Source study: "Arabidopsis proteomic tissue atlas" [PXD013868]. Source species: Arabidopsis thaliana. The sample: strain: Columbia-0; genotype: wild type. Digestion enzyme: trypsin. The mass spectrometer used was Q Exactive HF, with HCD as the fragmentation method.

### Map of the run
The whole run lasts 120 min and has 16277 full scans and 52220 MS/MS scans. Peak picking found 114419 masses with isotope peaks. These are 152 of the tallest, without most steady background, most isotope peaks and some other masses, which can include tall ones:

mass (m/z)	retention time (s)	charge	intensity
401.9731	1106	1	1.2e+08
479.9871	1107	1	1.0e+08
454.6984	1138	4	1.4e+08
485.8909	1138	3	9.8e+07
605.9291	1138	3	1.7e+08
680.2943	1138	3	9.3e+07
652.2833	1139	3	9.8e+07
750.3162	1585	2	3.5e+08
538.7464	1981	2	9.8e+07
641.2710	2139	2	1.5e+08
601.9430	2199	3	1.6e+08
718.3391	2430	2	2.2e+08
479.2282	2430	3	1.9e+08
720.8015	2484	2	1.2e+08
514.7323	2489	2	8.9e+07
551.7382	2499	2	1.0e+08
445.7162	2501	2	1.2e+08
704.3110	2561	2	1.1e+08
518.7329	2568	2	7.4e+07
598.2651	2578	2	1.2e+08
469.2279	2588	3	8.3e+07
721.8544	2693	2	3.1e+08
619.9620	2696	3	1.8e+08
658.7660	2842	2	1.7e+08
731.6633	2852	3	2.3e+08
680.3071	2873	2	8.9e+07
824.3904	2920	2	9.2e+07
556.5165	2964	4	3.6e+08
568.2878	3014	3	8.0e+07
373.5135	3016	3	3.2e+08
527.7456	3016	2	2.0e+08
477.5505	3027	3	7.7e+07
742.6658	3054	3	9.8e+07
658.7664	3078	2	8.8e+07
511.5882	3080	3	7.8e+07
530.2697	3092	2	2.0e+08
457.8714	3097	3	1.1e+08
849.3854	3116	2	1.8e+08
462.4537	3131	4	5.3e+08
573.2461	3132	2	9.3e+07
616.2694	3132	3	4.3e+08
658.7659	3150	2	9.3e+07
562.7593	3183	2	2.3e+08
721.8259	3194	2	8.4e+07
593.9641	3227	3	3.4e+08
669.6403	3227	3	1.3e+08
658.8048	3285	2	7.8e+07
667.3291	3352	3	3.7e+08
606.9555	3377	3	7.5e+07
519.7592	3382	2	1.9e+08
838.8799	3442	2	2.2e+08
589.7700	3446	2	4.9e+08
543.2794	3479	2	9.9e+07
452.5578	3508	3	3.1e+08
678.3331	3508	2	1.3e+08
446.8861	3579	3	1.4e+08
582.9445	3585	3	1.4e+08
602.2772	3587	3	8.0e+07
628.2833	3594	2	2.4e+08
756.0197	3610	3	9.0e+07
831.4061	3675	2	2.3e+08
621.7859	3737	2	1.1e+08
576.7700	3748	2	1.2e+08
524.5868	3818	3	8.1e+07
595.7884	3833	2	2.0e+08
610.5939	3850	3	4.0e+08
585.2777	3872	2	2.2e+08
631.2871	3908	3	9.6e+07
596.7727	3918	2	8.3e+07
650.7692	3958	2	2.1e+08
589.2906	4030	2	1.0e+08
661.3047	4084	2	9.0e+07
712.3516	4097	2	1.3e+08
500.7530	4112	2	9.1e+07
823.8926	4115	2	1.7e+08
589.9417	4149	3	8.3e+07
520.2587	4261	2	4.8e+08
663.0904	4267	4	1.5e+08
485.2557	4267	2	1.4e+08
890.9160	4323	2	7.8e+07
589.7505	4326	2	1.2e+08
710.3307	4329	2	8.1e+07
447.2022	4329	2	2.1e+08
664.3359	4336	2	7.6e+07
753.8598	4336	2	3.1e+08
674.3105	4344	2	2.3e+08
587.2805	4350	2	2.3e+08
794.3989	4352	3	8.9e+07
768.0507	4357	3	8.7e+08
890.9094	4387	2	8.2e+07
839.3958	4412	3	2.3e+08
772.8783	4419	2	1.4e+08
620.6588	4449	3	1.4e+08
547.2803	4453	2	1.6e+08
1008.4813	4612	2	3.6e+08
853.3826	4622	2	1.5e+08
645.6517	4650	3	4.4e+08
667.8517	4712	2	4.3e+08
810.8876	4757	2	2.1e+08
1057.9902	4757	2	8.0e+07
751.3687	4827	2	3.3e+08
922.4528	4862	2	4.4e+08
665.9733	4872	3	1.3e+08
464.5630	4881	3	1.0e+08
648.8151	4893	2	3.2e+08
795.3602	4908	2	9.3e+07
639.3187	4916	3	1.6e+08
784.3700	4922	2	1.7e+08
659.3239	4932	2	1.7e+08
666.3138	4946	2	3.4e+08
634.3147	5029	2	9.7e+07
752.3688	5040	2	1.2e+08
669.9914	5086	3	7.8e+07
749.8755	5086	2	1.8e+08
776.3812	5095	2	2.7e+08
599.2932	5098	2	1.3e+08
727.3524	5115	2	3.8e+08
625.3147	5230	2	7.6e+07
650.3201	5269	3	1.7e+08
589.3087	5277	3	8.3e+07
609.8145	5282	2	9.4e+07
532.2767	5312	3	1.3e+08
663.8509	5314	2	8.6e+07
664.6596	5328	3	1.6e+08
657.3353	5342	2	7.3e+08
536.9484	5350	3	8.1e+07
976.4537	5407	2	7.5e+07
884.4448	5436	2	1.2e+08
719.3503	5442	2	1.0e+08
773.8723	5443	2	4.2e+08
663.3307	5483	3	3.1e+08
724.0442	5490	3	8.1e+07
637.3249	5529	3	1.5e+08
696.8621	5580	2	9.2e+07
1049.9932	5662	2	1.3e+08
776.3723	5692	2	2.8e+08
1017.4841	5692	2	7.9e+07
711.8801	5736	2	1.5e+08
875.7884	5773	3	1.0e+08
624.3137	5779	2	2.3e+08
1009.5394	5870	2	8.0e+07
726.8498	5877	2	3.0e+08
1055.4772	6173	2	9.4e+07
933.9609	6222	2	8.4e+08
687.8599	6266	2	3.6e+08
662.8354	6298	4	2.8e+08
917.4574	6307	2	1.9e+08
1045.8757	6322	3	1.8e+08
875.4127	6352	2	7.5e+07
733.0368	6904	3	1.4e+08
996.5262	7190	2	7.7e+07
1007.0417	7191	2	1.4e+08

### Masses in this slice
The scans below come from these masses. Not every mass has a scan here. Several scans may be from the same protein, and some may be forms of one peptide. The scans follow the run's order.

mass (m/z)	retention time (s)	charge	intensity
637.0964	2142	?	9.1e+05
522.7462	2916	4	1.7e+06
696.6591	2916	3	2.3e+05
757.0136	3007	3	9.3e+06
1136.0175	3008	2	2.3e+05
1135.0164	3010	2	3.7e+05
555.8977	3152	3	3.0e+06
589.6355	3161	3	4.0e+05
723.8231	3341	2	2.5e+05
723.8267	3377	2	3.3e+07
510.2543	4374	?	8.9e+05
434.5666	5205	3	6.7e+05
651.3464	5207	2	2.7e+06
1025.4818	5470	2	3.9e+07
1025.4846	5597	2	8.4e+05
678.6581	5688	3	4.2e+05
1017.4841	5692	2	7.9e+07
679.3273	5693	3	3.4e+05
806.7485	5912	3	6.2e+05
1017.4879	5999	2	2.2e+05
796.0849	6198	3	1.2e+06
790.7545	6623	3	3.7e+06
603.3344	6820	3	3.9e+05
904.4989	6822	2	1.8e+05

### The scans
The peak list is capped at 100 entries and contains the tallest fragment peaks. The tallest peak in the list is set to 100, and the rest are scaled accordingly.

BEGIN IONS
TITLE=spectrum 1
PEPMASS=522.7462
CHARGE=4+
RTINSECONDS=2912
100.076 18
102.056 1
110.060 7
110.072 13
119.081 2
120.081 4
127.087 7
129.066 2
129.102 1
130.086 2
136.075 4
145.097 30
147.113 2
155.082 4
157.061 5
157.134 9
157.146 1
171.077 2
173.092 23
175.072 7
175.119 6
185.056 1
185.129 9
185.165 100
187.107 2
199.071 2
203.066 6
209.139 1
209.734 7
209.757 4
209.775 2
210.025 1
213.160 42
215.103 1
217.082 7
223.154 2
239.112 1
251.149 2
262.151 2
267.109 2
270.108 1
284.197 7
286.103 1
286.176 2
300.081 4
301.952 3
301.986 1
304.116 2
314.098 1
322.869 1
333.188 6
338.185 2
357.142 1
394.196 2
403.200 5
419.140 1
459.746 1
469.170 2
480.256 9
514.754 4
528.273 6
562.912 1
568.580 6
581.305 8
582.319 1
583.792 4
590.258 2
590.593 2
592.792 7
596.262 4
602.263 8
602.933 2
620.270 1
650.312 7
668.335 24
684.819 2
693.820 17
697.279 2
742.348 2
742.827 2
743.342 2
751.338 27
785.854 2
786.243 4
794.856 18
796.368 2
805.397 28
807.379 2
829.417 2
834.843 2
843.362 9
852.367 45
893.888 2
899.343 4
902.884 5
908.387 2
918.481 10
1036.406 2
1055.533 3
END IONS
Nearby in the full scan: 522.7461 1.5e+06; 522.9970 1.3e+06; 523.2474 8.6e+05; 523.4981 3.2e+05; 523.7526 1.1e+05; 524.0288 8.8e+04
Suggested sequence: VLATN[Deamidated]SDSDEHLHSTFASR (0.90)
Protein: Glutamate decarboxylase 5 (GAD5, Q9LSH2)
Assigned peaks:
  102.056 immonium E
  110.072 immonium H
  120.081 immonium F
  145.097 int(AT-28)
  155.082 int(AT-18)
  157.134 int(LA-28)
  173.092 int(AT)
  175.072 int(N[Deamidated]S-28)
  175.119 y1
  185.056 int(N[Deamidated]S-18)
  185.129 int(LA)
  185.165 a2
  199.071 int(TN[Deamidated]-18)
  203.066 int(N[Deamidated]S)
  213.160 b2
  217.082 int(TN[Deamidated])
  223.154 int(HL-28)
  239.112 int(EH-28)
  251.149 int(HL)
  262.151 y2
  267.109 int(EH)
  284.197 b3
  286.103 int(TN[Deamidated]S-18)
  286.176 int(LAT)
  304.116 int(TN[Deamidated]S)
  333.188 y3
  338.185 int(LHS)
  394.196 y7-18(2+)
  403.200 y7(2+)
  419.140 int(TN[Deamidated]SD)
  459.746 y8(2+)
  469.170 int(SDEH)
  480.256 y4
  528.273 y9(2+)
  568.580 y15(3+)
  581.305 y5
  583.792 y10-18(2+)
  592.792 y10(2+)
  602.263 y16(3+)
  650.312 y11(2+)
  668.335 y6
  684.819 y12-18(2+)
  693.820 y12(2+)
  742.827 y13-17(2+)
  751.338 y13(2+)
  785.854 y14-18(2+)
  794.856 y14(2+)
  805.397 y7
  843.362 y15-18(2+)
  852.367 y15(2+)
  893.888 y16-18(2+)
  902.884 y16(2+)
  918.481 y8
  1055.533 y9

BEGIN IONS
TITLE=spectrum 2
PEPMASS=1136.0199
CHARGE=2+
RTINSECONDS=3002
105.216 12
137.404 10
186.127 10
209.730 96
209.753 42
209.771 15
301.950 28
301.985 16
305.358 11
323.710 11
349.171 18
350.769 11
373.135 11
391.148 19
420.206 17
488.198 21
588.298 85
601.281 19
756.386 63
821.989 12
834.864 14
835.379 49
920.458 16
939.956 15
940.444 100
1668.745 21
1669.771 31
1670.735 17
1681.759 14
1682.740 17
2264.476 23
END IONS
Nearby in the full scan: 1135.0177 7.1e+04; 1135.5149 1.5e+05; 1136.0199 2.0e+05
Suggested sequence: SSTDPLPEQEHEYPAPAASDK selected as M+2 (0.90)
Protein: Protochlorophyllide-dependent translocon component 52, chloroplastic (PTC52, Q8W496)
Assigned peaks:
  349.171 y3
  373.135 b4-18
  391.148 b4
  420.206 y4
  488.198 b5
  588.298 y6
  601.281 b6
  756.386 y8
  1668.745 y15

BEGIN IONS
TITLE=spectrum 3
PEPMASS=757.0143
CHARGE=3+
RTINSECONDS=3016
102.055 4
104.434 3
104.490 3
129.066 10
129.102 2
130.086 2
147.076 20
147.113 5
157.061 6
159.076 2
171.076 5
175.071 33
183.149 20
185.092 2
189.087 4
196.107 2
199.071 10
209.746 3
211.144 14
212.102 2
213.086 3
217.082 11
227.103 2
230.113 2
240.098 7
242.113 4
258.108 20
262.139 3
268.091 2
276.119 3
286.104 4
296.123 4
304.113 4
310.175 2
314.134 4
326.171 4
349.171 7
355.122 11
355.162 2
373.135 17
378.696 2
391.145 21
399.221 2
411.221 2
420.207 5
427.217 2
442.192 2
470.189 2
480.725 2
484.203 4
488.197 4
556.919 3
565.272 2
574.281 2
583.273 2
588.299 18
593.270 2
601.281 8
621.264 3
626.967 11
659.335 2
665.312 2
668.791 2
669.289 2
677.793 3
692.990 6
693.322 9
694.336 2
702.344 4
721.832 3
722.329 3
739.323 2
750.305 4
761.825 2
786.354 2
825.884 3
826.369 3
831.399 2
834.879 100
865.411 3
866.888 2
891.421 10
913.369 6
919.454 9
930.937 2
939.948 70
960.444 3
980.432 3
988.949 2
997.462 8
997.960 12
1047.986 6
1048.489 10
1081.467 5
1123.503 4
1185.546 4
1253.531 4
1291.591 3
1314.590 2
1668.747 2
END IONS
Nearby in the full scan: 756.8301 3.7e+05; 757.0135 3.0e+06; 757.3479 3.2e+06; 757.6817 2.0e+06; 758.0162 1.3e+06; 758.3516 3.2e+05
Suggested sequence: SSTDPLPEQEHEYPAPAASDK (0.99)
Protein: Protochlorophyllide-dependent translocon component 52, chloroplastic (PTC52, Q8W496)
Assigned peaks:
  102.055 immonium E
  129.102 y1-18
  130.086 y1-17
  147.076 a2
  147.113 y1
  157.061 b2-18
  159.076 int(AS)
  171.076 int(ST-18)
  175.071 b2
  183.149 int(PL-28)
  185.092 int(DP-28)
  189.087 int(ST)
  199.071 int(TD-18)
  211.144 int(PL)
  212.102 int(AAS-18)
  213.086 int(DP)
  217.082 int(TD)
  227.103 int(PE)
  230.113 int(AAS)
  258.108 b3-18
  262.139 y2
  276.119 b3
  286.104 int(STD-18)
  296.123 int(TDP-18)
  304.113 int(STD)
  314.134 int(TDP)
  326.171 int(DPL)
  349.171 y3
  355.162 int(PEQ)
  373.135 b4-18
  378.696 y8(2+)
  391.145 b4
  420.207 y4
  427.217 int(TDPL)
  442.192 int(PAASD)
  470.189 b5-18
  484.203 int(PEQE)
  488.197 b5
  583.273 b6-18
  588.299 y6
  601.281 b6
  621.264 int(PEQEH)
  659.335 y7
  665.312 y18(3+)
  694.336 int(PLPEQE)
  721.832 y13(2+)
  722.329 y13(2+) isotope
  750.305 int(PEQEHE)
  786.354 y14(2+)
  825.884 y15-18(2+)
  826.369 y15-17(2+)
  834.879 y15(2+)
  891.421 y16(2+)
  919.454 y9
  930.937 y17-18(2+)
  939.948 y17(2+)
  988.949 y18-17(2+)
  997.462 y18(2+)
  997.960 y18(2+) isotope
  1047.986 y19(2+)
  1048.489 y10
  1185.546 y11
  1314.590 y12
  1668.747 y15

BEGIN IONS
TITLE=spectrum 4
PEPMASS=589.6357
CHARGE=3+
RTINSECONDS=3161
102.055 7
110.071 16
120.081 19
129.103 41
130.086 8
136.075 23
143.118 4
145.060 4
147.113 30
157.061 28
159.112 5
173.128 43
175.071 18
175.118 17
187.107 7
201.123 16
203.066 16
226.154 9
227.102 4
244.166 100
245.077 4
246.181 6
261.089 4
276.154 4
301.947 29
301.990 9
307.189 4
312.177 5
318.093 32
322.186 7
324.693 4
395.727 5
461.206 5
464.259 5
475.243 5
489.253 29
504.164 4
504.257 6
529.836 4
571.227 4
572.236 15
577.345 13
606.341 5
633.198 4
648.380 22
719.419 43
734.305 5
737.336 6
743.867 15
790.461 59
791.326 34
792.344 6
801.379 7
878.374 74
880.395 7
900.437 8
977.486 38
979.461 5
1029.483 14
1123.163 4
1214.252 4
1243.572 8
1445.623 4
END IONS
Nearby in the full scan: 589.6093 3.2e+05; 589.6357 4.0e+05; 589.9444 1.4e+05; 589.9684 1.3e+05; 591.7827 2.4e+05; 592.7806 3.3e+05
Suggested sequence: IAHLAAAAAVSGDDEEVK (0.99)
Protein: Glutamate decarboxylase 5 (GAD5, Q9LSH2)
Assigned peaks:
  102.055 immonium E
  110.071 immonium H
  129.103 y1-18
  130.086 y1-17
  147.113 y1
  246.181 y2
  322.186 b3
  324.693 b7(2+)
  395.727 b9(2+)
  504.257 y4
  577.345 b6
  648.380 b7
  719.419 b8
  790.461 b9
  791.326 y7
  878.374 y8
  1243.572 y13-18

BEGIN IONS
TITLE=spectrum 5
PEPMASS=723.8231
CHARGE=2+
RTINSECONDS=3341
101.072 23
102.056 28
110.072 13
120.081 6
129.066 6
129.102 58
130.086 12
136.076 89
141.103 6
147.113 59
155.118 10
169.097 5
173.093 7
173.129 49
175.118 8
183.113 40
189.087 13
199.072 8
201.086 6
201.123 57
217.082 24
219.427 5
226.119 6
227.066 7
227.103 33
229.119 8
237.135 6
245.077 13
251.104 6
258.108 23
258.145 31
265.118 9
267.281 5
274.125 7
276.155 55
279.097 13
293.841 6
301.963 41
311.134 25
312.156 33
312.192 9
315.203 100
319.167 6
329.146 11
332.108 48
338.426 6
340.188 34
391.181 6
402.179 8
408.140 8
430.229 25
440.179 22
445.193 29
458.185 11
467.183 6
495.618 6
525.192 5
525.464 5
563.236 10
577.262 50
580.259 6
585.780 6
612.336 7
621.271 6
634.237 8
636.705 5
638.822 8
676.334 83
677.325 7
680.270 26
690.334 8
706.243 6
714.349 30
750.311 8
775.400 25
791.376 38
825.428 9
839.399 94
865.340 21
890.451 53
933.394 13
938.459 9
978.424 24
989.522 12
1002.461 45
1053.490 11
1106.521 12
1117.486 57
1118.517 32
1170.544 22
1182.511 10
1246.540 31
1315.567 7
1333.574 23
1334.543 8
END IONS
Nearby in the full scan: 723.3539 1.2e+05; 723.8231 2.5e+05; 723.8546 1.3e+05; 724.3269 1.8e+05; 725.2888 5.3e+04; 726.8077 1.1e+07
Suggested sequence: LSEDYYVM[Oxidation]DPAK (0.90)
Protein: Glutamate decarboxylase 5 (GAD5, Q9LSH2)
Assigned peaks:
  102.056 immonium E
  129.102 y1-18
  130.086 y1-17
  136.076 immonium Y
  141.103 int(PA-28)
  147.113 y1
  169.097 int(PA)
  173.129 a2
  183.113 b2-18
  189.087 int(SE-28)
  199.072 int(SE-18)
  201.123 b2
  217.082 int(SE)
  227.066 int(ED-18)
  245.077 int(ED)
  251.104 int(DY-28)
  279.097 int(DY)
  312.156 b3-18
  315.203 y3
  332.108 int(SED)
  408.140 int(EDY)
  430.229 y4
  445.193 b4
  577.262 y5
  612.336 y6-64
  676.334 y6
  775.400 y7-64
  839.399 y7
  938.459 y8-64
  1002.461 y8
  1053.490 y9-64
  1117.486 y9
  1246.540 y10
  1333.574 y11

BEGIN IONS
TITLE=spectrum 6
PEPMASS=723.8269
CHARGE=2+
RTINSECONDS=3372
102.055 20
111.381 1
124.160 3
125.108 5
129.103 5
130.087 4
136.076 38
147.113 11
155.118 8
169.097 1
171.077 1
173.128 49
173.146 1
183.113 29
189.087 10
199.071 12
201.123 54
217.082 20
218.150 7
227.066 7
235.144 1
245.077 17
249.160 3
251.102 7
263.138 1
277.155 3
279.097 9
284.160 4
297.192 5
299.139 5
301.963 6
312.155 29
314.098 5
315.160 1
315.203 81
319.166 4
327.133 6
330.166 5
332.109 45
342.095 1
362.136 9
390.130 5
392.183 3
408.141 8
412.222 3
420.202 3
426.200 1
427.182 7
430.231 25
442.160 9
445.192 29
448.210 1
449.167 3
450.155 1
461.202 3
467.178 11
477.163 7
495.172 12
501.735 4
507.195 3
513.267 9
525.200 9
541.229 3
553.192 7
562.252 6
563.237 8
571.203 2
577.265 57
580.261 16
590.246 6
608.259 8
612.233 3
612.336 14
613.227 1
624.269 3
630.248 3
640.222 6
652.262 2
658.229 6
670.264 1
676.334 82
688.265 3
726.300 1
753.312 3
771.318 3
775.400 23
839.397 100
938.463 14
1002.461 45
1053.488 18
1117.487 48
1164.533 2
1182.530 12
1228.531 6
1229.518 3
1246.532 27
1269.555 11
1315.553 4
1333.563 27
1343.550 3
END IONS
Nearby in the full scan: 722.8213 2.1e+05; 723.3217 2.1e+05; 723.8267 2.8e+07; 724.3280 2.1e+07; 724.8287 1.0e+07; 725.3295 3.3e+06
Same precursor as scan 5. The peaks in common include scan 5's y4, y5, y6, y7, y8, y9, y10 and y11.
Suggested sequence: LSEDYYVM[Oxidation]DPAK (0.99)
Protein: Glutamate decarboxylase 5 (GAD5, Q9LSH2)
Assigned peaks:
  102.055 immonium E
  129.103 y1-18
  130.087 y1-17
  136.076 immonium Y
  147.113 y1
  169.097 int(PA)
  173.128 a2
  183.113 b2-18
  189.087 int(SE-28)
  199.071 int(SE-18)
  201.123 b2
  217.082 int(SE)
  218.150 y2
  227.066 int(ED-18)
  235.144 int(YV-28)
  245.077 int(ED)
  251.102 int(DY-28)
  263.138 int(YV)
  279.097 int(DY)
  297.192 y3-18
  299.139 int(YY-28)
  312.155 b3-18
  314.098 int(SED-18)
  315.203 y3
  327.133 int(YY)
  330.166 b3
  332.109 int(SED)
  362.136 int(VM[Oxidation]D)
  390.130 int(EDY-18)
  408.141 int(EDY)
  412.222 y4-18
  420.202 y7(2+)
  426.200 int(YYV)
  427.182 b4-18
  430.231 y4
  442.160 int(DYY)
  445.192 b4
  495.172 int(SEDY)
  501.735 y8(2+)
  513.267 y5-64
  525.200 int(YVM[Oxidation]D)
  541.229 int(DYYV)
  571.203 int(EDYY)
  577.265 y5
  580.261 a5
  590.246 b5-18
  608.259 b5
  612.336 y6-64
  676.334 y6
  753.312 b6-18
  771.318 b6
  775.400 y7-64
  839.397 y7
  938.463 y8-64
  1002.461 y8
  1053.488 y9-64
  1117.487 y9
  1182.530 y10-64
  1228.531 y10-18
  1246.532 y10
  1269.555 y11-64
  1315.553 y11-18
  1333.563 y11

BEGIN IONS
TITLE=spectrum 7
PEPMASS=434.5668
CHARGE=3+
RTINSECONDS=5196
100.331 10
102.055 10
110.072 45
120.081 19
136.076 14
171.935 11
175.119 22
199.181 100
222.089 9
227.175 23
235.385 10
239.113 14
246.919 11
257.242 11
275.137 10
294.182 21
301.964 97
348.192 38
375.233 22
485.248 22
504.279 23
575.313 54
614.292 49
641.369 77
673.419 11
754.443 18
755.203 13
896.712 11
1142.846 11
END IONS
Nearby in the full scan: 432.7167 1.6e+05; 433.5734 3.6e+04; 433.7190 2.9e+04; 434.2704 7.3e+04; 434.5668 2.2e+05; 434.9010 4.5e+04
Suggested sequence: HTVFEIAESLR (0.99)
Protein: Glutamate decarboxylase 5 (GAD5, Q9LSH2)
Assigned peaks:
  102.055 immonium E
  110.072 immonium H
  120.081 immonium F
  175.119 y1
  239.113 b2
  348.192 int(TVF)
  375.233 y3
  485.248 b4
  504.279 y4
  575.313 y5
  614.292 b5

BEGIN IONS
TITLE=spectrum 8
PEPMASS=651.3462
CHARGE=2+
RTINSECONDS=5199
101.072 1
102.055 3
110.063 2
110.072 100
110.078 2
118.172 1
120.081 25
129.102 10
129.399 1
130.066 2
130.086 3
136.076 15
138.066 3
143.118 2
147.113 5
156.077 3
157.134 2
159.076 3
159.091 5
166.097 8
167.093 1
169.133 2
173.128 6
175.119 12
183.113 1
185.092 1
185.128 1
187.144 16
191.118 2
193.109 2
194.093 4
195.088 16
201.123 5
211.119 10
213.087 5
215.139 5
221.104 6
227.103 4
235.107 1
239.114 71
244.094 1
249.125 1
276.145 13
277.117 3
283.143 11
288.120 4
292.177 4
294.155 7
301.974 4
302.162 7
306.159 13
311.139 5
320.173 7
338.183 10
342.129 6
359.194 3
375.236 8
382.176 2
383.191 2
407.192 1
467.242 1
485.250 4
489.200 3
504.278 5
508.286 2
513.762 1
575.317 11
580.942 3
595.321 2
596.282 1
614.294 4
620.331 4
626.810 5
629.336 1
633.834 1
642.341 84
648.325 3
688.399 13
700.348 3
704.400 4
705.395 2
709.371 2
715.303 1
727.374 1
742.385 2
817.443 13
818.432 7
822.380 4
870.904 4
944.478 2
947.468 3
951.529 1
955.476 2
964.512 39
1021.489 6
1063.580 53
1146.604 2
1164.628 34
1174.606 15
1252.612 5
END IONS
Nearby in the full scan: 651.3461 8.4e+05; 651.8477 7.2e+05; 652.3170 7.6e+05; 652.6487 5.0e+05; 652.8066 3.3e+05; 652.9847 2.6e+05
Same neutral mass as scan 7, in a different charge state and at about the same time. Shared peaks include scan 7's b2, b4, b5, y1, y3, y4 and y5.
Suggested sequence: HTVFEIAESLR (0.99)
Protein: Glutamate decarboxylase 5 (GAD5, Q9LSH2)
Assigned peaks:
  102.055 immonium E
  110.072 immonium H
  120.081 immonium F
  157.134 int(IA-28)
  173.128 int(TV-28)
  175.119 y1
  183.113 int(TV-18)
  185.128 int(IA)
  201.123 int(TV)
  211.119 a2
  221.104 b2-18
  239.114 b2
  249.125 int(FE-28)
  277.117 int(FE)
  288.120 int(AES)
  320.173 b3-18
  338.183 b3
  375.236 y3
  467.242 b4-18
  485.250 b4
  504.278 y4
  575.317 y5
  596.282 b5-18
  614.294 b5
  642.341 p-18(2+)
  688.399 y6
  709.371 b6-18
  727.374 b6
  817.443 y7
  964.512 y8
  1063.580 y9
  1164.628 y10

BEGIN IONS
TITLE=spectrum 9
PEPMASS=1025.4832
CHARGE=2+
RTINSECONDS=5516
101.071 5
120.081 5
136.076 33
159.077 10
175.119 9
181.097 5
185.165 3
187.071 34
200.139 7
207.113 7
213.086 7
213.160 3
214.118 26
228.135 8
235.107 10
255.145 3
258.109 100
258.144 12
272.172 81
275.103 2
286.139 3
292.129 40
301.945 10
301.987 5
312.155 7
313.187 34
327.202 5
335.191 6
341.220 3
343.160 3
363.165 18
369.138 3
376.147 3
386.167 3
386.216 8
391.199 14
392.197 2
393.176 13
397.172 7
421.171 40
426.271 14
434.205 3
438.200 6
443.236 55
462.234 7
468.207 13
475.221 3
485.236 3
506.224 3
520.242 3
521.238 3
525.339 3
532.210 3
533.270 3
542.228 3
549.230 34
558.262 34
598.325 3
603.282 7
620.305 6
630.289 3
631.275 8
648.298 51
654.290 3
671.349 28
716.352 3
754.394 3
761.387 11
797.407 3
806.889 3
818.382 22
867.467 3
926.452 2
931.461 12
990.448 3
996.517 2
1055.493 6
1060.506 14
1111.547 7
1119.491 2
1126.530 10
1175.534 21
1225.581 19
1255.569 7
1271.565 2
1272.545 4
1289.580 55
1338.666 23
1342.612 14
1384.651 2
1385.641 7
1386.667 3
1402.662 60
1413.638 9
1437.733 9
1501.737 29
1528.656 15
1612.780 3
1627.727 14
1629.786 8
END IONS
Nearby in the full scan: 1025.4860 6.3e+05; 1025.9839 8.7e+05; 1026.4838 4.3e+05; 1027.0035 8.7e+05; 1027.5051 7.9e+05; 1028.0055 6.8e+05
Suggested sequence: DAAYQVINDELM[Oxidation]LDGNPR (0.99)
Protein: Glutamate decarboxylase 5 (GAD5, Q9LSH2)
Assigned peaks:
  101.071 immonium Q
  136.076 immonium Y
  159.077 a2
  175.119 y1
  185.165 int(VI-28)
  187.071 b2
  200.139 int(QV-28)
  207.113 int(AY-28)
  213.160 int(VI)
  228.135 int(QV)
  235.107 int(AY)
  255.145 y2-17
  258.109 b3
  272.172 y2
  286.139 int(LDG)
  292.129 int(YQ)
  327.202 int(VIN)
  341.220 int(QVI)
  343.160 int(IND)
  363.165 int(AYQ)
  386.216 y3
  391.199 int(YQV)
  393.176 a4
  421.171 b4
  434.205 int(AAYQ)
  443.236 y4
  462.234 int(AYQV)
  521.238 a5
  532.210 b5-17
  549.230 b5
  558.262 y5
  620.305 a6
  630.289 b6-18
  631.275 b6-17
  648.298 b6
  671.349 y6
  761.387 b7
  806.889 y14-17(2+)
  818.382 y7
  867.467 y8-64
  931.461 y8
  990.448 b9
  996.517 y9-64
  1060.506 y9
  1119.491 b10
  1175.534 y10
  1225.581 y11-64
  1271.565 y11-18
  1272.545 y11-17
  1289.580 y11
  1338.666 y12-64
  1384.651 y12-18
  1385.641 y12-17
  1402.662 y12
  1437.733 y13-64
  1501.737 y13
  1612.780 y14-17
  1629.786 y14

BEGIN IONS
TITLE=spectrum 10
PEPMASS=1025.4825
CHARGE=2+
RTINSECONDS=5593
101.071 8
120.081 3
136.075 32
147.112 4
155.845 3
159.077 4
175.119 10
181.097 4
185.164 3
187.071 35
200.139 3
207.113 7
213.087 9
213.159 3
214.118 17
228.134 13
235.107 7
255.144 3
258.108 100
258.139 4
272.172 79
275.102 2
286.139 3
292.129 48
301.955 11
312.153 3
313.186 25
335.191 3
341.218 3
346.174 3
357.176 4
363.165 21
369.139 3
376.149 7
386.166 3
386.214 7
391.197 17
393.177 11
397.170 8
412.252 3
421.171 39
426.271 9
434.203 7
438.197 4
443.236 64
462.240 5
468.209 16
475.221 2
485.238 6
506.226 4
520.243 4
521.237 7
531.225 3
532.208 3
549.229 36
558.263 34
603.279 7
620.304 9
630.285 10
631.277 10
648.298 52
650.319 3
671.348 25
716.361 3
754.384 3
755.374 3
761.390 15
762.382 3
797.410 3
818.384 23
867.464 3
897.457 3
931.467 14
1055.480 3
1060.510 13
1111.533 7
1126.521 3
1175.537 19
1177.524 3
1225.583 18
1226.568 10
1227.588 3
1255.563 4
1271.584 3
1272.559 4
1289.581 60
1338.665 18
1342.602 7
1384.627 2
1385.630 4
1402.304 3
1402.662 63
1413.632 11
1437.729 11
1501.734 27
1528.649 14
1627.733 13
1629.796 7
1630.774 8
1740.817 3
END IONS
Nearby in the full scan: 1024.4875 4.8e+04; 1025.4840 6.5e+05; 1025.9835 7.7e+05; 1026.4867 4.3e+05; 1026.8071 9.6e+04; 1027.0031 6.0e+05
Same precursor as scan 9. The peaks in common include scan 9's y7, y8, y9, y10, y11, y12, y13 and y14.
Suggested sequence: DAAYQVINDELM[Oxidation]LDGNPR (0.99)
Protein: Glutamate decarboxylase 5 (GAD5, Q9LSH2)
Assigned peaks:
  101.071 immonium Q
  136.075 immonium Y
  159.077 a2
  175.119 y1
  185.164 int(VI-28)
  187.071 b2
  200.139 int(QV-28)
  207.113 int(AY-28)
  213.159 int(VI)
  228.134 int(QV)
  235.107 int(AY)
  255.144 y2-17
  258.108 b3
  272.172 y2
  286.139 int(LDG)
  292.129 int(YQ)
  341.218 int(QVI)
  363.165 int(AYQ)
  386.214 y3
  391.197 int(YQV)
  393.177 a4
  421.171 b4
  434.203 int(AAYQ)
  443.236 y4
  521.237 a5
  531.225 b5-18
  532.208 b5-17
  549.229 b5
  558.263 y5
  620.304 a6
  630.285 b6-18
  631.277 b6-17
  648.298 b6
  671.348 y6
  754.384 y7-64
  761.390 b7
  818.384 y7
  867.464 y8-64
  931.467 y8
  1060.510 y9
  1111.533 y10-64
  1175.537 y10
  1225.583 y11-64
  1272.559 y11-17
  1289.581 y11
  1338.665 y12-64
  1385.630 y12-17
  1402.662 y12
  1437.729 y13-64
  1501.734 y13
  1629.796 y14

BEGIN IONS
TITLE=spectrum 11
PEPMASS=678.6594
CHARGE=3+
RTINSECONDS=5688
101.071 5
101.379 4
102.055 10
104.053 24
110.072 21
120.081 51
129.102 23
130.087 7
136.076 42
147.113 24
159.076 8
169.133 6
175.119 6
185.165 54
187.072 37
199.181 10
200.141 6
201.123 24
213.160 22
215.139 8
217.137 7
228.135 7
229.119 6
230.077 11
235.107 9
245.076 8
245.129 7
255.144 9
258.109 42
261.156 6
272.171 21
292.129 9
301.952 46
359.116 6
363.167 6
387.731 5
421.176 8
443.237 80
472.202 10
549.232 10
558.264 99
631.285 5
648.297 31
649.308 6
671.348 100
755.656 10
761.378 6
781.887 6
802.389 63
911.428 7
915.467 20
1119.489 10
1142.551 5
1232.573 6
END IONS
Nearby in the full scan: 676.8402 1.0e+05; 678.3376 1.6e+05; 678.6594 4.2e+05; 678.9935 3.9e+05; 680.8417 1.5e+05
Against scan 10, this peptide measures about 15.99 Da lighter. Recurring here: scan 10's b5, b6, b7, y1, y2, y4, y5 and y6. Moved by the same mass: that scan's y7 to 802.389, y8 to 915.467.
Suggested sequence: DAAYQVINDELMLDGNPR (0.99)
Protein: Glutamate decarboxylase 5 (GAD5, Q9LSH2)
Assigned peaks:
  101.071 immonium Q
  102.055 immonium E
  104.053 immonium M
  136.076 immonium Y
  159.076 a2
  175.119 y1
  185.165 int(VI-28)
  187.072 b2
  200.141 int(QV-28)
  201.123 int(LD-28)
  213.160 int(VI)
  228.135 int(QV)
  229.119 int(LD)
  230.077 int(ND)
  235.107 int(AY)
  245.076 int(DE)
  255.144 y2-17
  258.109 b3
  272.171 y2
  292.129 int(YQ)
  363.167 int(AYQ)
  421.176 b4
  443.237 y4
  472.202 int(INDE)
  549.232 b5
  558.264 y5
  648.297 b6
  671.348 y6
  761.378 b7
  802.389 y7
  915.467 y8
  1119.489 b10
  1232.573 b11

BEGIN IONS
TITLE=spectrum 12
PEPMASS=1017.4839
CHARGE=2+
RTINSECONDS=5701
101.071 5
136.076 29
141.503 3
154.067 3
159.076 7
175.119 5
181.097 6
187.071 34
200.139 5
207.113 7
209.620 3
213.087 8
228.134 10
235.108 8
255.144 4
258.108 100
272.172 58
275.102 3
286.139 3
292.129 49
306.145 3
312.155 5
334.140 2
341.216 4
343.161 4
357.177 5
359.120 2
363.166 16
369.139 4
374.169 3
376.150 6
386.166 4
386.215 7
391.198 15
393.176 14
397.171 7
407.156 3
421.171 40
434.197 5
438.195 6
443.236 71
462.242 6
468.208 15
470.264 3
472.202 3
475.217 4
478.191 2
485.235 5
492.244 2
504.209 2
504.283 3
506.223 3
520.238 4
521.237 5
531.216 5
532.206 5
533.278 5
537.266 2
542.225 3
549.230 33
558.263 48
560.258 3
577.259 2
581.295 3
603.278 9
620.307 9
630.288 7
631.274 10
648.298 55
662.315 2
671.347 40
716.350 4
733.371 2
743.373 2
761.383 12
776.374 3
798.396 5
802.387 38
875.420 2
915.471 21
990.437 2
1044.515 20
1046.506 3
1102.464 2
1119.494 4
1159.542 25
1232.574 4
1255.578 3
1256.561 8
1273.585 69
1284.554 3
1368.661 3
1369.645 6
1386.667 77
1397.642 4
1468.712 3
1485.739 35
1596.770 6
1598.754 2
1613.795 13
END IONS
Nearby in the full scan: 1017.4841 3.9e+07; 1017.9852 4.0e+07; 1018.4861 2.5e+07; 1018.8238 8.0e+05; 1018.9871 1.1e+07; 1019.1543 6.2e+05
Same neutral mass as scan 11, at another charge and at about the same time. The peaks in common include scan 11's b11, y1, y2, y4, y5, y6, y7 and y8.
Suggested sequence: DAAYQVINDELMLDGNPR (0.99)
Protein: Glutamate decarboxylase 5 (GAD5, Q9LSH2)
Assigned peaks:
  101.071 immonium Q
  136.076 immonium Y
  159.076 a2
  175.119 y1
  187.071 b2
  200.139 int(QV-28)
  207.113 int(AY-28)
  228.134 int(QV)
  235.108 int(AY)
  255.144 y2-17
  258.108 b3
  272.172 y2
  286.139 int(LDG)
  292.129 int(YQ)
  306.145 int(AAY)
  341.216 int(QVI)
  343.161 int(IND)
  359.120 int(NDE)
  363.166 int(AYQ)
  386.215 y3
  391.198 int(YQV)
  393.176 a4
  421.171 b4
  443.236 y4
  472.202 int(INDE)
  504.283 int(YQVI)
  521.237 a5
  531.216 b5-18
  532.206 b5-17
  549.230 b5
  558.263 y5
  620.307 a6
  630.288 b6-18
  631.274 b6-17
  648.298 b6
  671.347 y6
  743.373 y13(2+)
  761.383 b7
  798.396 y14-18(2+)
  802.387 y7
  875.420 b8
  915.471 y8
  1044.515 y9
  1102.464 b10-17
  1119.494 b10
  1159.542 y10
  1232.574 b11
  1255.578 y11-18
  1256.561 y11-17
  1273.585 y11
  1368.661 y12-18
  1369.645 y12-17
  1386.667 y12
  1468.712 y13-17
  1485.739 y13
  1596.770 y14-17
  1613.795 y14

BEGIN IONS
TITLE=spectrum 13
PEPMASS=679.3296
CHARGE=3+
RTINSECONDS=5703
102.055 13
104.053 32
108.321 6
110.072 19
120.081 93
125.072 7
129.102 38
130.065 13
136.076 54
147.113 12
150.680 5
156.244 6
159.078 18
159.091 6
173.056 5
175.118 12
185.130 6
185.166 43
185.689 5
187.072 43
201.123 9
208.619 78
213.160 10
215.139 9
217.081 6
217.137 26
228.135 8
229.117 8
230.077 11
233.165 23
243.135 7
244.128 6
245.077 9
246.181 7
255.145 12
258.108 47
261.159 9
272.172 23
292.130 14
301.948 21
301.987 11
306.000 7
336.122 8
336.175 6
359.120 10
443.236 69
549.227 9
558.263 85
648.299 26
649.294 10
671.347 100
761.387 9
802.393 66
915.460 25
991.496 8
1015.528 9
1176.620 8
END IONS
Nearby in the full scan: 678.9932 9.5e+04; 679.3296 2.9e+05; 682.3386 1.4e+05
Suggested sequence: DAAYQVINDELMLDGNPR selected as M+2 (0.98)
Protein: Glutamate decarboxylase 5 (GAD5, Q9LSH2)
Assigned peaks:
  102.055 immonium E
  104.053 immonium M
  136.076 immonium Y
  159.078 a2
  173.056 int(DG)
  175.118 y1
  185.166 int(VI-28)
  187.072 b2
  201.123 int(LD-28)
  213.160 int(VI)
  215.139 int(EL-28)
  217.081 int(DE-28)
  228.135 int(QV)
  229.117 int(LD)
  230.077 int(ND)
  243.135 int(EL)
  245.077 int(DE)
  255.145 y2-17
  258.108 b3
  272.172 y2
  292.130 int(YQ)
  336.175 y6(2+)
  359.120 int(NDE)
  443.236 y4
  549.227 b5
  558.263 y5
  648.299 b6
  671.347 y6
  761.387 b7
  802.393 y7
  915.460 y8

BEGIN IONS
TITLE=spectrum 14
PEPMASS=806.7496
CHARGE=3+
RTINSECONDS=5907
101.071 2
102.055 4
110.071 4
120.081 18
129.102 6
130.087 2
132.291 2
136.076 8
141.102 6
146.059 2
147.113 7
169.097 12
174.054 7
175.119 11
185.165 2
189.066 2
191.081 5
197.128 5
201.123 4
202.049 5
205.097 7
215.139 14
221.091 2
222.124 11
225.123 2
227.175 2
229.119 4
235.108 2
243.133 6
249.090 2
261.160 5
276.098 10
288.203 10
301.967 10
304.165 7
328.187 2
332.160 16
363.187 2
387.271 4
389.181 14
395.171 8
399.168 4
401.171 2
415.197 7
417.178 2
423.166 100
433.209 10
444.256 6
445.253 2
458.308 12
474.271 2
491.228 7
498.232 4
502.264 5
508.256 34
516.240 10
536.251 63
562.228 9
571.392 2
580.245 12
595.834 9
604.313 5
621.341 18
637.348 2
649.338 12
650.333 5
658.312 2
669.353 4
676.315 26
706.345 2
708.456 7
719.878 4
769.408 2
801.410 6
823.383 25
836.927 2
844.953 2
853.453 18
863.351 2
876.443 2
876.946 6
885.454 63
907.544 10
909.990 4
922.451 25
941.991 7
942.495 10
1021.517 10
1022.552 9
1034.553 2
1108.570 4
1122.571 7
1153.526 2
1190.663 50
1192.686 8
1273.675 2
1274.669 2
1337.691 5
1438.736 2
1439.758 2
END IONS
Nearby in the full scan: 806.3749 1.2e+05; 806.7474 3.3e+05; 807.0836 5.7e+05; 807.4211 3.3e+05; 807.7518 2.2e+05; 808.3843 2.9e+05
Suggested sequence: FGW[Dioxidation]IIPAYTM[Oxidation]PADAQHIAVLR (0.90)
Protein: Glutamate decarboxylase 5 (GAD5, Q9LSH2)
Assigned peaks:
  101.071 immonium Q
  110.071 immonium H
  120.081 immonium F
  136.076 immonium Y
  141.102 int(PA-28)
  169.097 int(PA)
  175.119 y1
  205.097 b2
  227.175 int(II)
  235.108 int(AY)
  249.090 int(TM[Oxidation])
  276.098 int(GW[Dioxidation])
  288.203 y2
  304.165 int(W[Dioxidation]I-28)
  332.160 int(W[Dioxidation]I)
  387.271 y3
  389.181 int(GW[Dioxidation]I)
  395.171 a3
  417.178 int(TM[Oxidation]PA)
  423.166 b3
  433.209 int(PAYT)
  458.308 y4
  502.264 int(GW[Dioxidation]II)
  508.256 a4
  536.251 b4
  571.392 y5
  580.245 int(PAYTM[Oxidation])
  595.834 y11(2+)
  621.341 a5
  649.338 b5
  669.353 y12(2+)
  708.456 y6
  719.878 y13(2+)
  769.408 y14-64(2+)
  801.410 y14(2+)
  836.927 y15(2+)
  853.453 y16-64(2+)
  876.443 y16-18(2+)
  876.946 y16-17(2+)
  885.454 y16(2+)
  907.544 y8
  909.990 y17-64(2+)
  941.991 y17(2+)
  942.495 y17(2+) isotope
  1122.571 b20(2+)
  1190.663 y11
  1337.691 y12
  1438.736 y13

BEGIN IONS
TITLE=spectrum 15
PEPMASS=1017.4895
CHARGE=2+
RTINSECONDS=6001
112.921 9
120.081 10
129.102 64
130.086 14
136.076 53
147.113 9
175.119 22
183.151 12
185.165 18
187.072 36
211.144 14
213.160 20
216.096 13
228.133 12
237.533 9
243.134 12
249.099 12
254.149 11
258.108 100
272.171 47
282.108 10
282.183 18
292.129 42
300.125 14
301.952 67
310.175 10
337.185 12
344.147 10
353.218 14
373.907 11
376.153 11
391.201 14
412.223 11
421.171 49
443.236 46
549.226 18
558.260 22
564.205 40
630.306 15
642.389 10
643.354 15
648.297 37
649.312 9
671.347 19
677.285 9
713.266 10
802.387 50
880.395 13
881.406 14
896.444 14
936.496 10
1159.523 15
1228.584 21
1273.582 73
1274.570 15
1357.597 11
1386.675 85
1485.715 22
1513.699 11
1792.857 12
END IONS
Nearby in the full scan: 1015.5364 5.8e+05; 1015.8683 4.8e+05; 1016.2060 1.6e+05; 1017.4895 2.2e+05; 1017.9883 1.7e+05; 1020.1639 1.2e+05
Same neutral mass as scan 11, at another charge, but 5 min later. Recurring here: scan 11's b5, b6, y1, y2, y4, y5, y6 and y7.
Suggested sequence: DAAYQVINDELMLDGNPR (0.90)
Protein: Glutamate decarboxylase 5 (GAD5, Q9LSH2)
Assigned peaks:
  136.076 immonium Y
  175.119 y1
  185.165 int(VI-28)
  187.072 b2
  213.160 int(VI)
  228.133 int(QV)
  243.134 int(EL)
  258.108 b3
  272.171 y2
  292.129 int(YQ)
  421.171 b4
  443.236 y4
  549.226 b5
  558.260 y5
  648.297 b6
  671.347 y6
  802.387 y7
  1273.582 y11
  1386.675 y12

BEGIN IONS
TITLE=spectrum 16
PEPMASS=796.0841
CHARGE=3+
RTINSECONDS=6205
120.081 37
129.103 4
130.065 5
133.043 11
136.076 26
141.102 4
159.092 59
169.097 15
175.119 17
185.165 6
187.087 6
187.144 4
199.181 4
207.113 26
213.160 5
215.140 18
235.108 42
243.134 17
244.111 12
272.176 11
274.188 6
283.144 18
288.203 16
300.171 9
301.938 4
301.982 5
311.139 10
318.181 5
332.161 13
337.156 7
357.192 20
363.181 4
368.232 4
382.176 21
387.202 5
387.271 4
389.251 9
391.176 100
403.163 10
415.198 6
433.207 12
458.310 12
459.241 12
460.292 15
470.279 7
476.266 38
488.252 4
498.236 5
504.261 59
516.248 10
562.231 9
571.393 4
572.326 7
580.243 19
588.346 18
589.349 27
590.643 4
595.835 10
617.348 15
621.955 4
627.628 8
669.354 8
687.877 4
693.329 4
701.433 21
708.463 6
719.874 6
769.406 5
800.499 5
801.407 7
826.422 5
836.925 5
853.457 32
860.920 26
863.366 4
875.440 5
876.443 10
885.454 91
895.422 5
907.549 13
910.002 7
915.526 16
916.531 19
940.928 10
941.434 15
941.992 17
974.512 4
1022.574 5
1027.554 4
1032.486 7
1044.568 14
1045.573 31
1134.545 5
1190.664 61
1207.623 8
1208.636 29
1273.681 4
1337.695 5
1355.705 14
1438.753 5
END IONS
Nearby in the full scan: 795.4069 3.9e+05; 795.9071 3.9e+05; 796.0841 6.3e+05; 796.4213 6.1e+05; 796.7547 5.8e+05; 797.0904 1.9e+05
Relative to scan 14, the neutral mass is about 32.00 Da lighter. Recurring here: scan 14's y12, y12(2+), y13, y13(2+), y14(2+), y15(2+), y16(2+) and y17(2+). Shifted by that mass: scan 14's b3 to 391.176, b4 to 504.261, b5 to 617.348.
Suggested sequence: FGWIIPAYTM[Oxidation]PADAQHIAVLR (0.99)
Protein: Glutamate decarboxylase 5 (GAD5, Q9LSH2)
Assigned peaks:
  120.081 immonium F
  136.076 immonium Y
  141.102 int(PA-28)
  159.092 immonium W
  169.097 int(PA)
  175.119 y1
  185.165 int(VL-28)
  187.087 b2-18
  213.160 int(VL)
  272.176 int(WI-28)
  288.203 y2
  300.171 int(WI)
  332.161 int(PAY)
  357.192 int(GWI)
  363.181 a3
  387.271 y3
  391.176 b3
  433.207 int(PAYT)
  458.310 y4
  470.279 int(GWII)
  476.266 a4
  504.261 b4
  571.393 y5
  580.243 int(PAYTM[Oxidation])
  589.349 a5
  595.835 y11(2+)
  617.348 b5
  669.354 y12(2+)
  687.877 y13-64(2+)
  719.874 y13(2+)
  769.406 y14-64(2+)
  801.407 y14(2+)
  836.925 y15(2+)
  853.457 y16-64(2+)
  876.443 y16-18(2+)
  885.454 y16(2+)
  907.549 y8
  910.002 y17-64(2+)
  941.992 y17(2+)
  1022.574 y9
  1190.664 y11
  1337.695 y12
  1438.753 y13
Probably co-isolated: AYFYEDVLQATIR/2 at m/z 794.90, with b2 235.108, b3 382.176, y3 389.251, y5 588.346, y6 701.433, y7 800.499, y8 915.526, y9 1044.568

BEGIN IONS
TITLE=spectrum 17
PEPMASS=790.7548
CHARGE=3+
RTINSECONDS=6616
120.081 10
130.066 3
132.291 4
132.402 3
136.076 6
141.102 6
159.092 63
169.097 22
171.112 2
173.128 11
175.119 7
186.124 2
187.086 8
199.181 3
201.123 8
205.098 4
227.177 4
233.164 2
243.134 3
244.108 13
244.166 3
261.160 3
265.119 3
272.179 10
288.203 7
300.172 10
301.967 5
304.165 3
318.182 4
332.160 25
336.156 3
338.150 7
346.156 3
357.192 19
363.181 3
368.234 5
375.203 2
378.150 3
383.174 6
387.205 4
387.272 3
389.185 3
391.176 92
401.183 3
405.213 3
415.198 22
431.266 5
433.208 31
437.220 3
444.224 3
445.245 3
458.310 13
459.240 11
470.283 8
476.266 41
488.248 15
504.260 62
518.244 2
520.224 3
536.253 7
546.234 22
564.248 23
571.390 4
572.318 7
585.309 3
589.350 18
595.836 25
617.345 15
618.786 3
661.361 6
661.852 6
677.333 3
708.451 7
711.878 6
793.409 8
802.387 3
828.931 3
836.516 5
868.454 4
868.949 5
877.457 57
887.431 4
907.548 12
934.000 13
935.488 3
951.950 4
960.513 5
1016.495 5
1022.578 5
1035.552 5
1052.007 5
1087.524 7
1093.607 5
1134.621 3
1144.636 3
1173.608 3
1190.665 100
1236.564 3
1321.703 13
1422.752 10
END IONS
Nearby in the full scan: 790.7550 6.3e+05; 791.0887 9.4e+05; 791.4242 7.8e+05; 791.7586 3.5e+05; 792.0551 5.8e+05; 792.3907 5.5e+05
Compared with scan 16, the neutral mass is about 15.99 Da lighter. Recurring here: that scan's y2, y3, y4, y5, y8, y9, y11 and y11(2+). Shifted by that mass, divided by the ion's charge: that scan's y12 to 1321.703, y12(2+) to 661.361, y13 to 1422.752, y13(2+) to 711.878, y14(2+) to 793.409.
Suggested sequence: FGWIIPAYTMPADAQHIAVLR (0.99)
Protein: Glutamate decarboxylase 5 (GAD5, Q9LSH2)
Assigned peaks:
  120.081 immonium F
  136.076 immonium Y
  141.102 int(PA-28)
  159.092 immonium W
  169.097 int(PA)
  171.112 int(AV)
  175.119 y1
  187.086 b2-18
  199.181 int(II-28)
  205.098 b2
  227.177 int(II)
  244.108 int(GW)
  265.119 int(YT)
  288.203 y2
  300.172 int(WI)
  332.160 int(PAY)
  336.156 int(AYT)
  357.192 int(GWI)
  363.181 a3
  387.272 y3
  391.176 b3
  401.183 int(TMPA)
  433.208 int(PAYT)
  445.245 int(IPAY)
  458.310 y4
  476.266 a4
  504.260 b4
  564.248 int(PAYTM)
  571.390 y5
  589.350 a5
  595.836 y11(2+)
  617.345 b5
  661.361 y12(2+)
  708.451 y6
  711.878 y13(2+)
  793.409 y14(2+)
  828.931 y15(2+)
  836.516 y7
  868.454 y16-18(2+)
  868.949 y16-17(2+)
  877.457 y16(2+)
  907.548 y8
  934.000 y17(2+)
  1022.578 y9
  1093.607 y10
  1190.665 y11
  1321.703 y12
  1422.752 y13

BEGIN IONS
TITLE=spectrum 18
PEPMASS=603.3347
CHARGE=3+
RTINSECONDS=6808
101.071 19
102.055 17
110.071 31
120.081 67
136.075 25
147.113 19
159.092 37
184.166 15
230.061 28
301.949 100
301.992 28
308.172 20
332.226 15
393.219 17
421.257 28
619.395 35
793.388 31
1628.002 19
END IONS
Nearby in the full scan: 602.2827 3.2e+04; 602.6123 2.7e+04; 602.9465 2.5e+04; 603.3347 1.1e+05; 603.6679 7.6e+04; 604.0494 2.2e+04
Suggested sequence: HAVIQDEPLWIIFAR (0.90)
Protein: Probable pectate lyase 5 (At1g67750, Q9FXD8)
Assigned peaks:
  101.071 immonium Q
  102.055 immonium E
  110.071 immonium H
  120.081 immonium F
  159.092 immonium W
  308.172 b3
  421.257 b4
  619.395 y5
  793.388 b7

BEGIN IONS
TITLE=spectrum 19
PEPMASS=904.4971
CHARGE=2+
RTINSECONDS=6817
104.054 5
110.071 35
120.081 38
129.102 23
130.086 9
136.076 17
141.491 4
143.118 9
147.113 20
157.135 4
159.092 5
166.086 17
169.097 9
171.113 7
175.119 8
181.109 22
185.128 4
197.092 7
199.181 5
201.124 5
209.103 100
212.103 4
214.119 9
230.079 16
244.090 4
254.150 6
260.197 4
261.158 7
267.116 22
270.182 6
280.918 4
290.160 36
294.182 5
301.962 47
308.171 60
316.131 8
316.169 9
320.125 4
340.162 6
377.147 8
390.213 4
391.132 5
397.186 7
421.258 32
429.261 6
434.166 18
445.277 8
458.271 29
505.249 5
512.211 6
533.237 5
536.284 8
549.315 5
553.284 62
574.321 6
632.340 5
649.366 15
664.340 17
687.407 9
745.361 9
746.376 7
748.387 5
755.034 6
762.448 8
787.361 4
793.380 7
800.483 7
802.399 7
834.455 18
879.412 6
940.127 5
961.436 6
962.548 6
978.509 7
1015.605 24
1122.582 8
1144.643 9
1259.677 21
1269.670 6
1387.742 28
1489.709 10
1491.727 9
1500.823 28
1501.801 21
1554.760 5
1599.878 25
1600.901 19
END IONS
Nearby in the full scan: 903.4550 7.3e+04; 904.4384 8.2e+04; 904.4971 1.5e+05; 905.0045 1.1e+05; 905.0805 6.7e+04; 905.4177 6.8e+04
The same neutral mass as scan 18, in a different charge state and at about the same time. Recurring here: scan 18's b3, b4 and b7.
Suggested sequence: HAVIQDEPLWIIFAR (0.99)
Protein: Probable pectate lyase 5 (At1g67750, Q9FXD8)
Assigned peaks:
  110.071 immonium H
  120.081 immonium F
  143.118 int(AV-28)
  159.092 immonium W
  171.113 int(AV)
  175.119 y1
  181.109 a2
  209.103 b2
  244.090 int(QD)
  261.158 int(IF)
  290.160 b3-18
  308.171 b3
  421.258 b4
  445.277 int(IIFA)
  549.315 b5
  664.340 b6
  793.380 b7
  1015.605 y8
  1144.643 y9
  1259.677 y10
  1387.742 y11
  1500.823 y12
  1599.878 y13
Probably co-isolated: NDFGVWEIFLPNNADGSPAIPHGSR/3 at m/z 904.11, with b2 230.079, b3 377.147, b4 434.166, b5 533.237, y5 553.284, y8 834.455, b8 961.436, y10 978.509, y15 1489.709

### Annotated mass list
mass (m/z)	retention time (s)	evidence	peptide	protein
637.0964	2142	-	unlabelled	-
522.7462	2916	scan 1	VLATN[Deamidated]SDSDEHLHSTFASR	GAD5
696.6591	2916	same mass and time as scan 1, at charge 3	VLATN[Deamidated]SDSDEHLHSTFASR	GAD5
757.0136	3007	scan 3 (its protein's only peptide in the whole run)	SSTDPLPEQEHEYPAPAASDK	PTC52 (rests on one peptide)
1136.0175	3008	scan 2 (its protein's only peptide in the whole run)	SSTDPLPEQEHEYPAPAASDK selected as M+2	PTC52 (rests on one peptide)
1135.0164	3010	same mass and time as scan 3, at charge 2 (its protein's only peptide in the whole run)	SSTDPLPEQEHEYPAPAASDK	PTC52 (rests on one peptide)
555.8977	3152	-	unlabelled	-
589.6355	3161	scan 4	IAHLAAAAAVSGDDEEVK	GAD5
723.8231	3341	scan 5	LSEDYYVM[Oxidation]DPAK	GAD5
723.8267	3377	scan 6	LSEDYYVM[Oxidation]DPAK	GAD5
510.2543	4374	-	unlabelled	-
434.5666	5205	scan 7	HTVFEIAESLR	GAD5
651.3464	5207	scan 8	HTVFEIAESLR	GAD5
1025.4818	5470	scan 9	DAAYQVINDELM[Oxidation]LDGNPR	GAD5
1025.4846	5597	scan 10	DAAYQVINDELM[Oxidation]LDGNPR	GAD5
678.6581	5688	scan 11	DAAYQVINDELMLDGNPR	GAD5
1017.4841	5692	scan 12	DAAYQVINDELMLDGNPR	GAD5
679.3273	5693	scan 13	DAAYQVINDELMLDGNPR selected as M+2	GAD5
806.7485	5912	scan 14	FGW[Dioxidation]IIPAYTM[Oxidation]PADAQHIAVLR	GAD5
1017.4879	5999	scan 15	DAAYQVINDELMLDGNPR	GAD5
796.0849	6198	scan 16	FGWIIPAYTM[Oxidation]PADAQHIAVLR	GAD5
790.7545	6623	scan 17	FGWIIPAYTMPADAQHIAVLR	GAD5
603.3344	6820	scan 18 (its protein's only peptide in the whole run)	HAVIQDEPLWIIFAR	At1g67750 (rests on one peptide)
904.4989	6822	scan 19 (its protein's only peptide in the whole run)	HAVIQDEPLWIIFAR	At1g67750 (rests on one peptide)

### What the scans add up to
- Scans 1, 4, 5, 6, 7, 8, 9, 10, 11, 12, 13, 14, 15, 16 and 17: 6 peptides of Glutamate decarboxylase 5 (GAD5, Q9LSH2). These scans cover residues 2-20, 39-56, 182-193, 385-395, 397-417 and 450-467 of its 494 residues.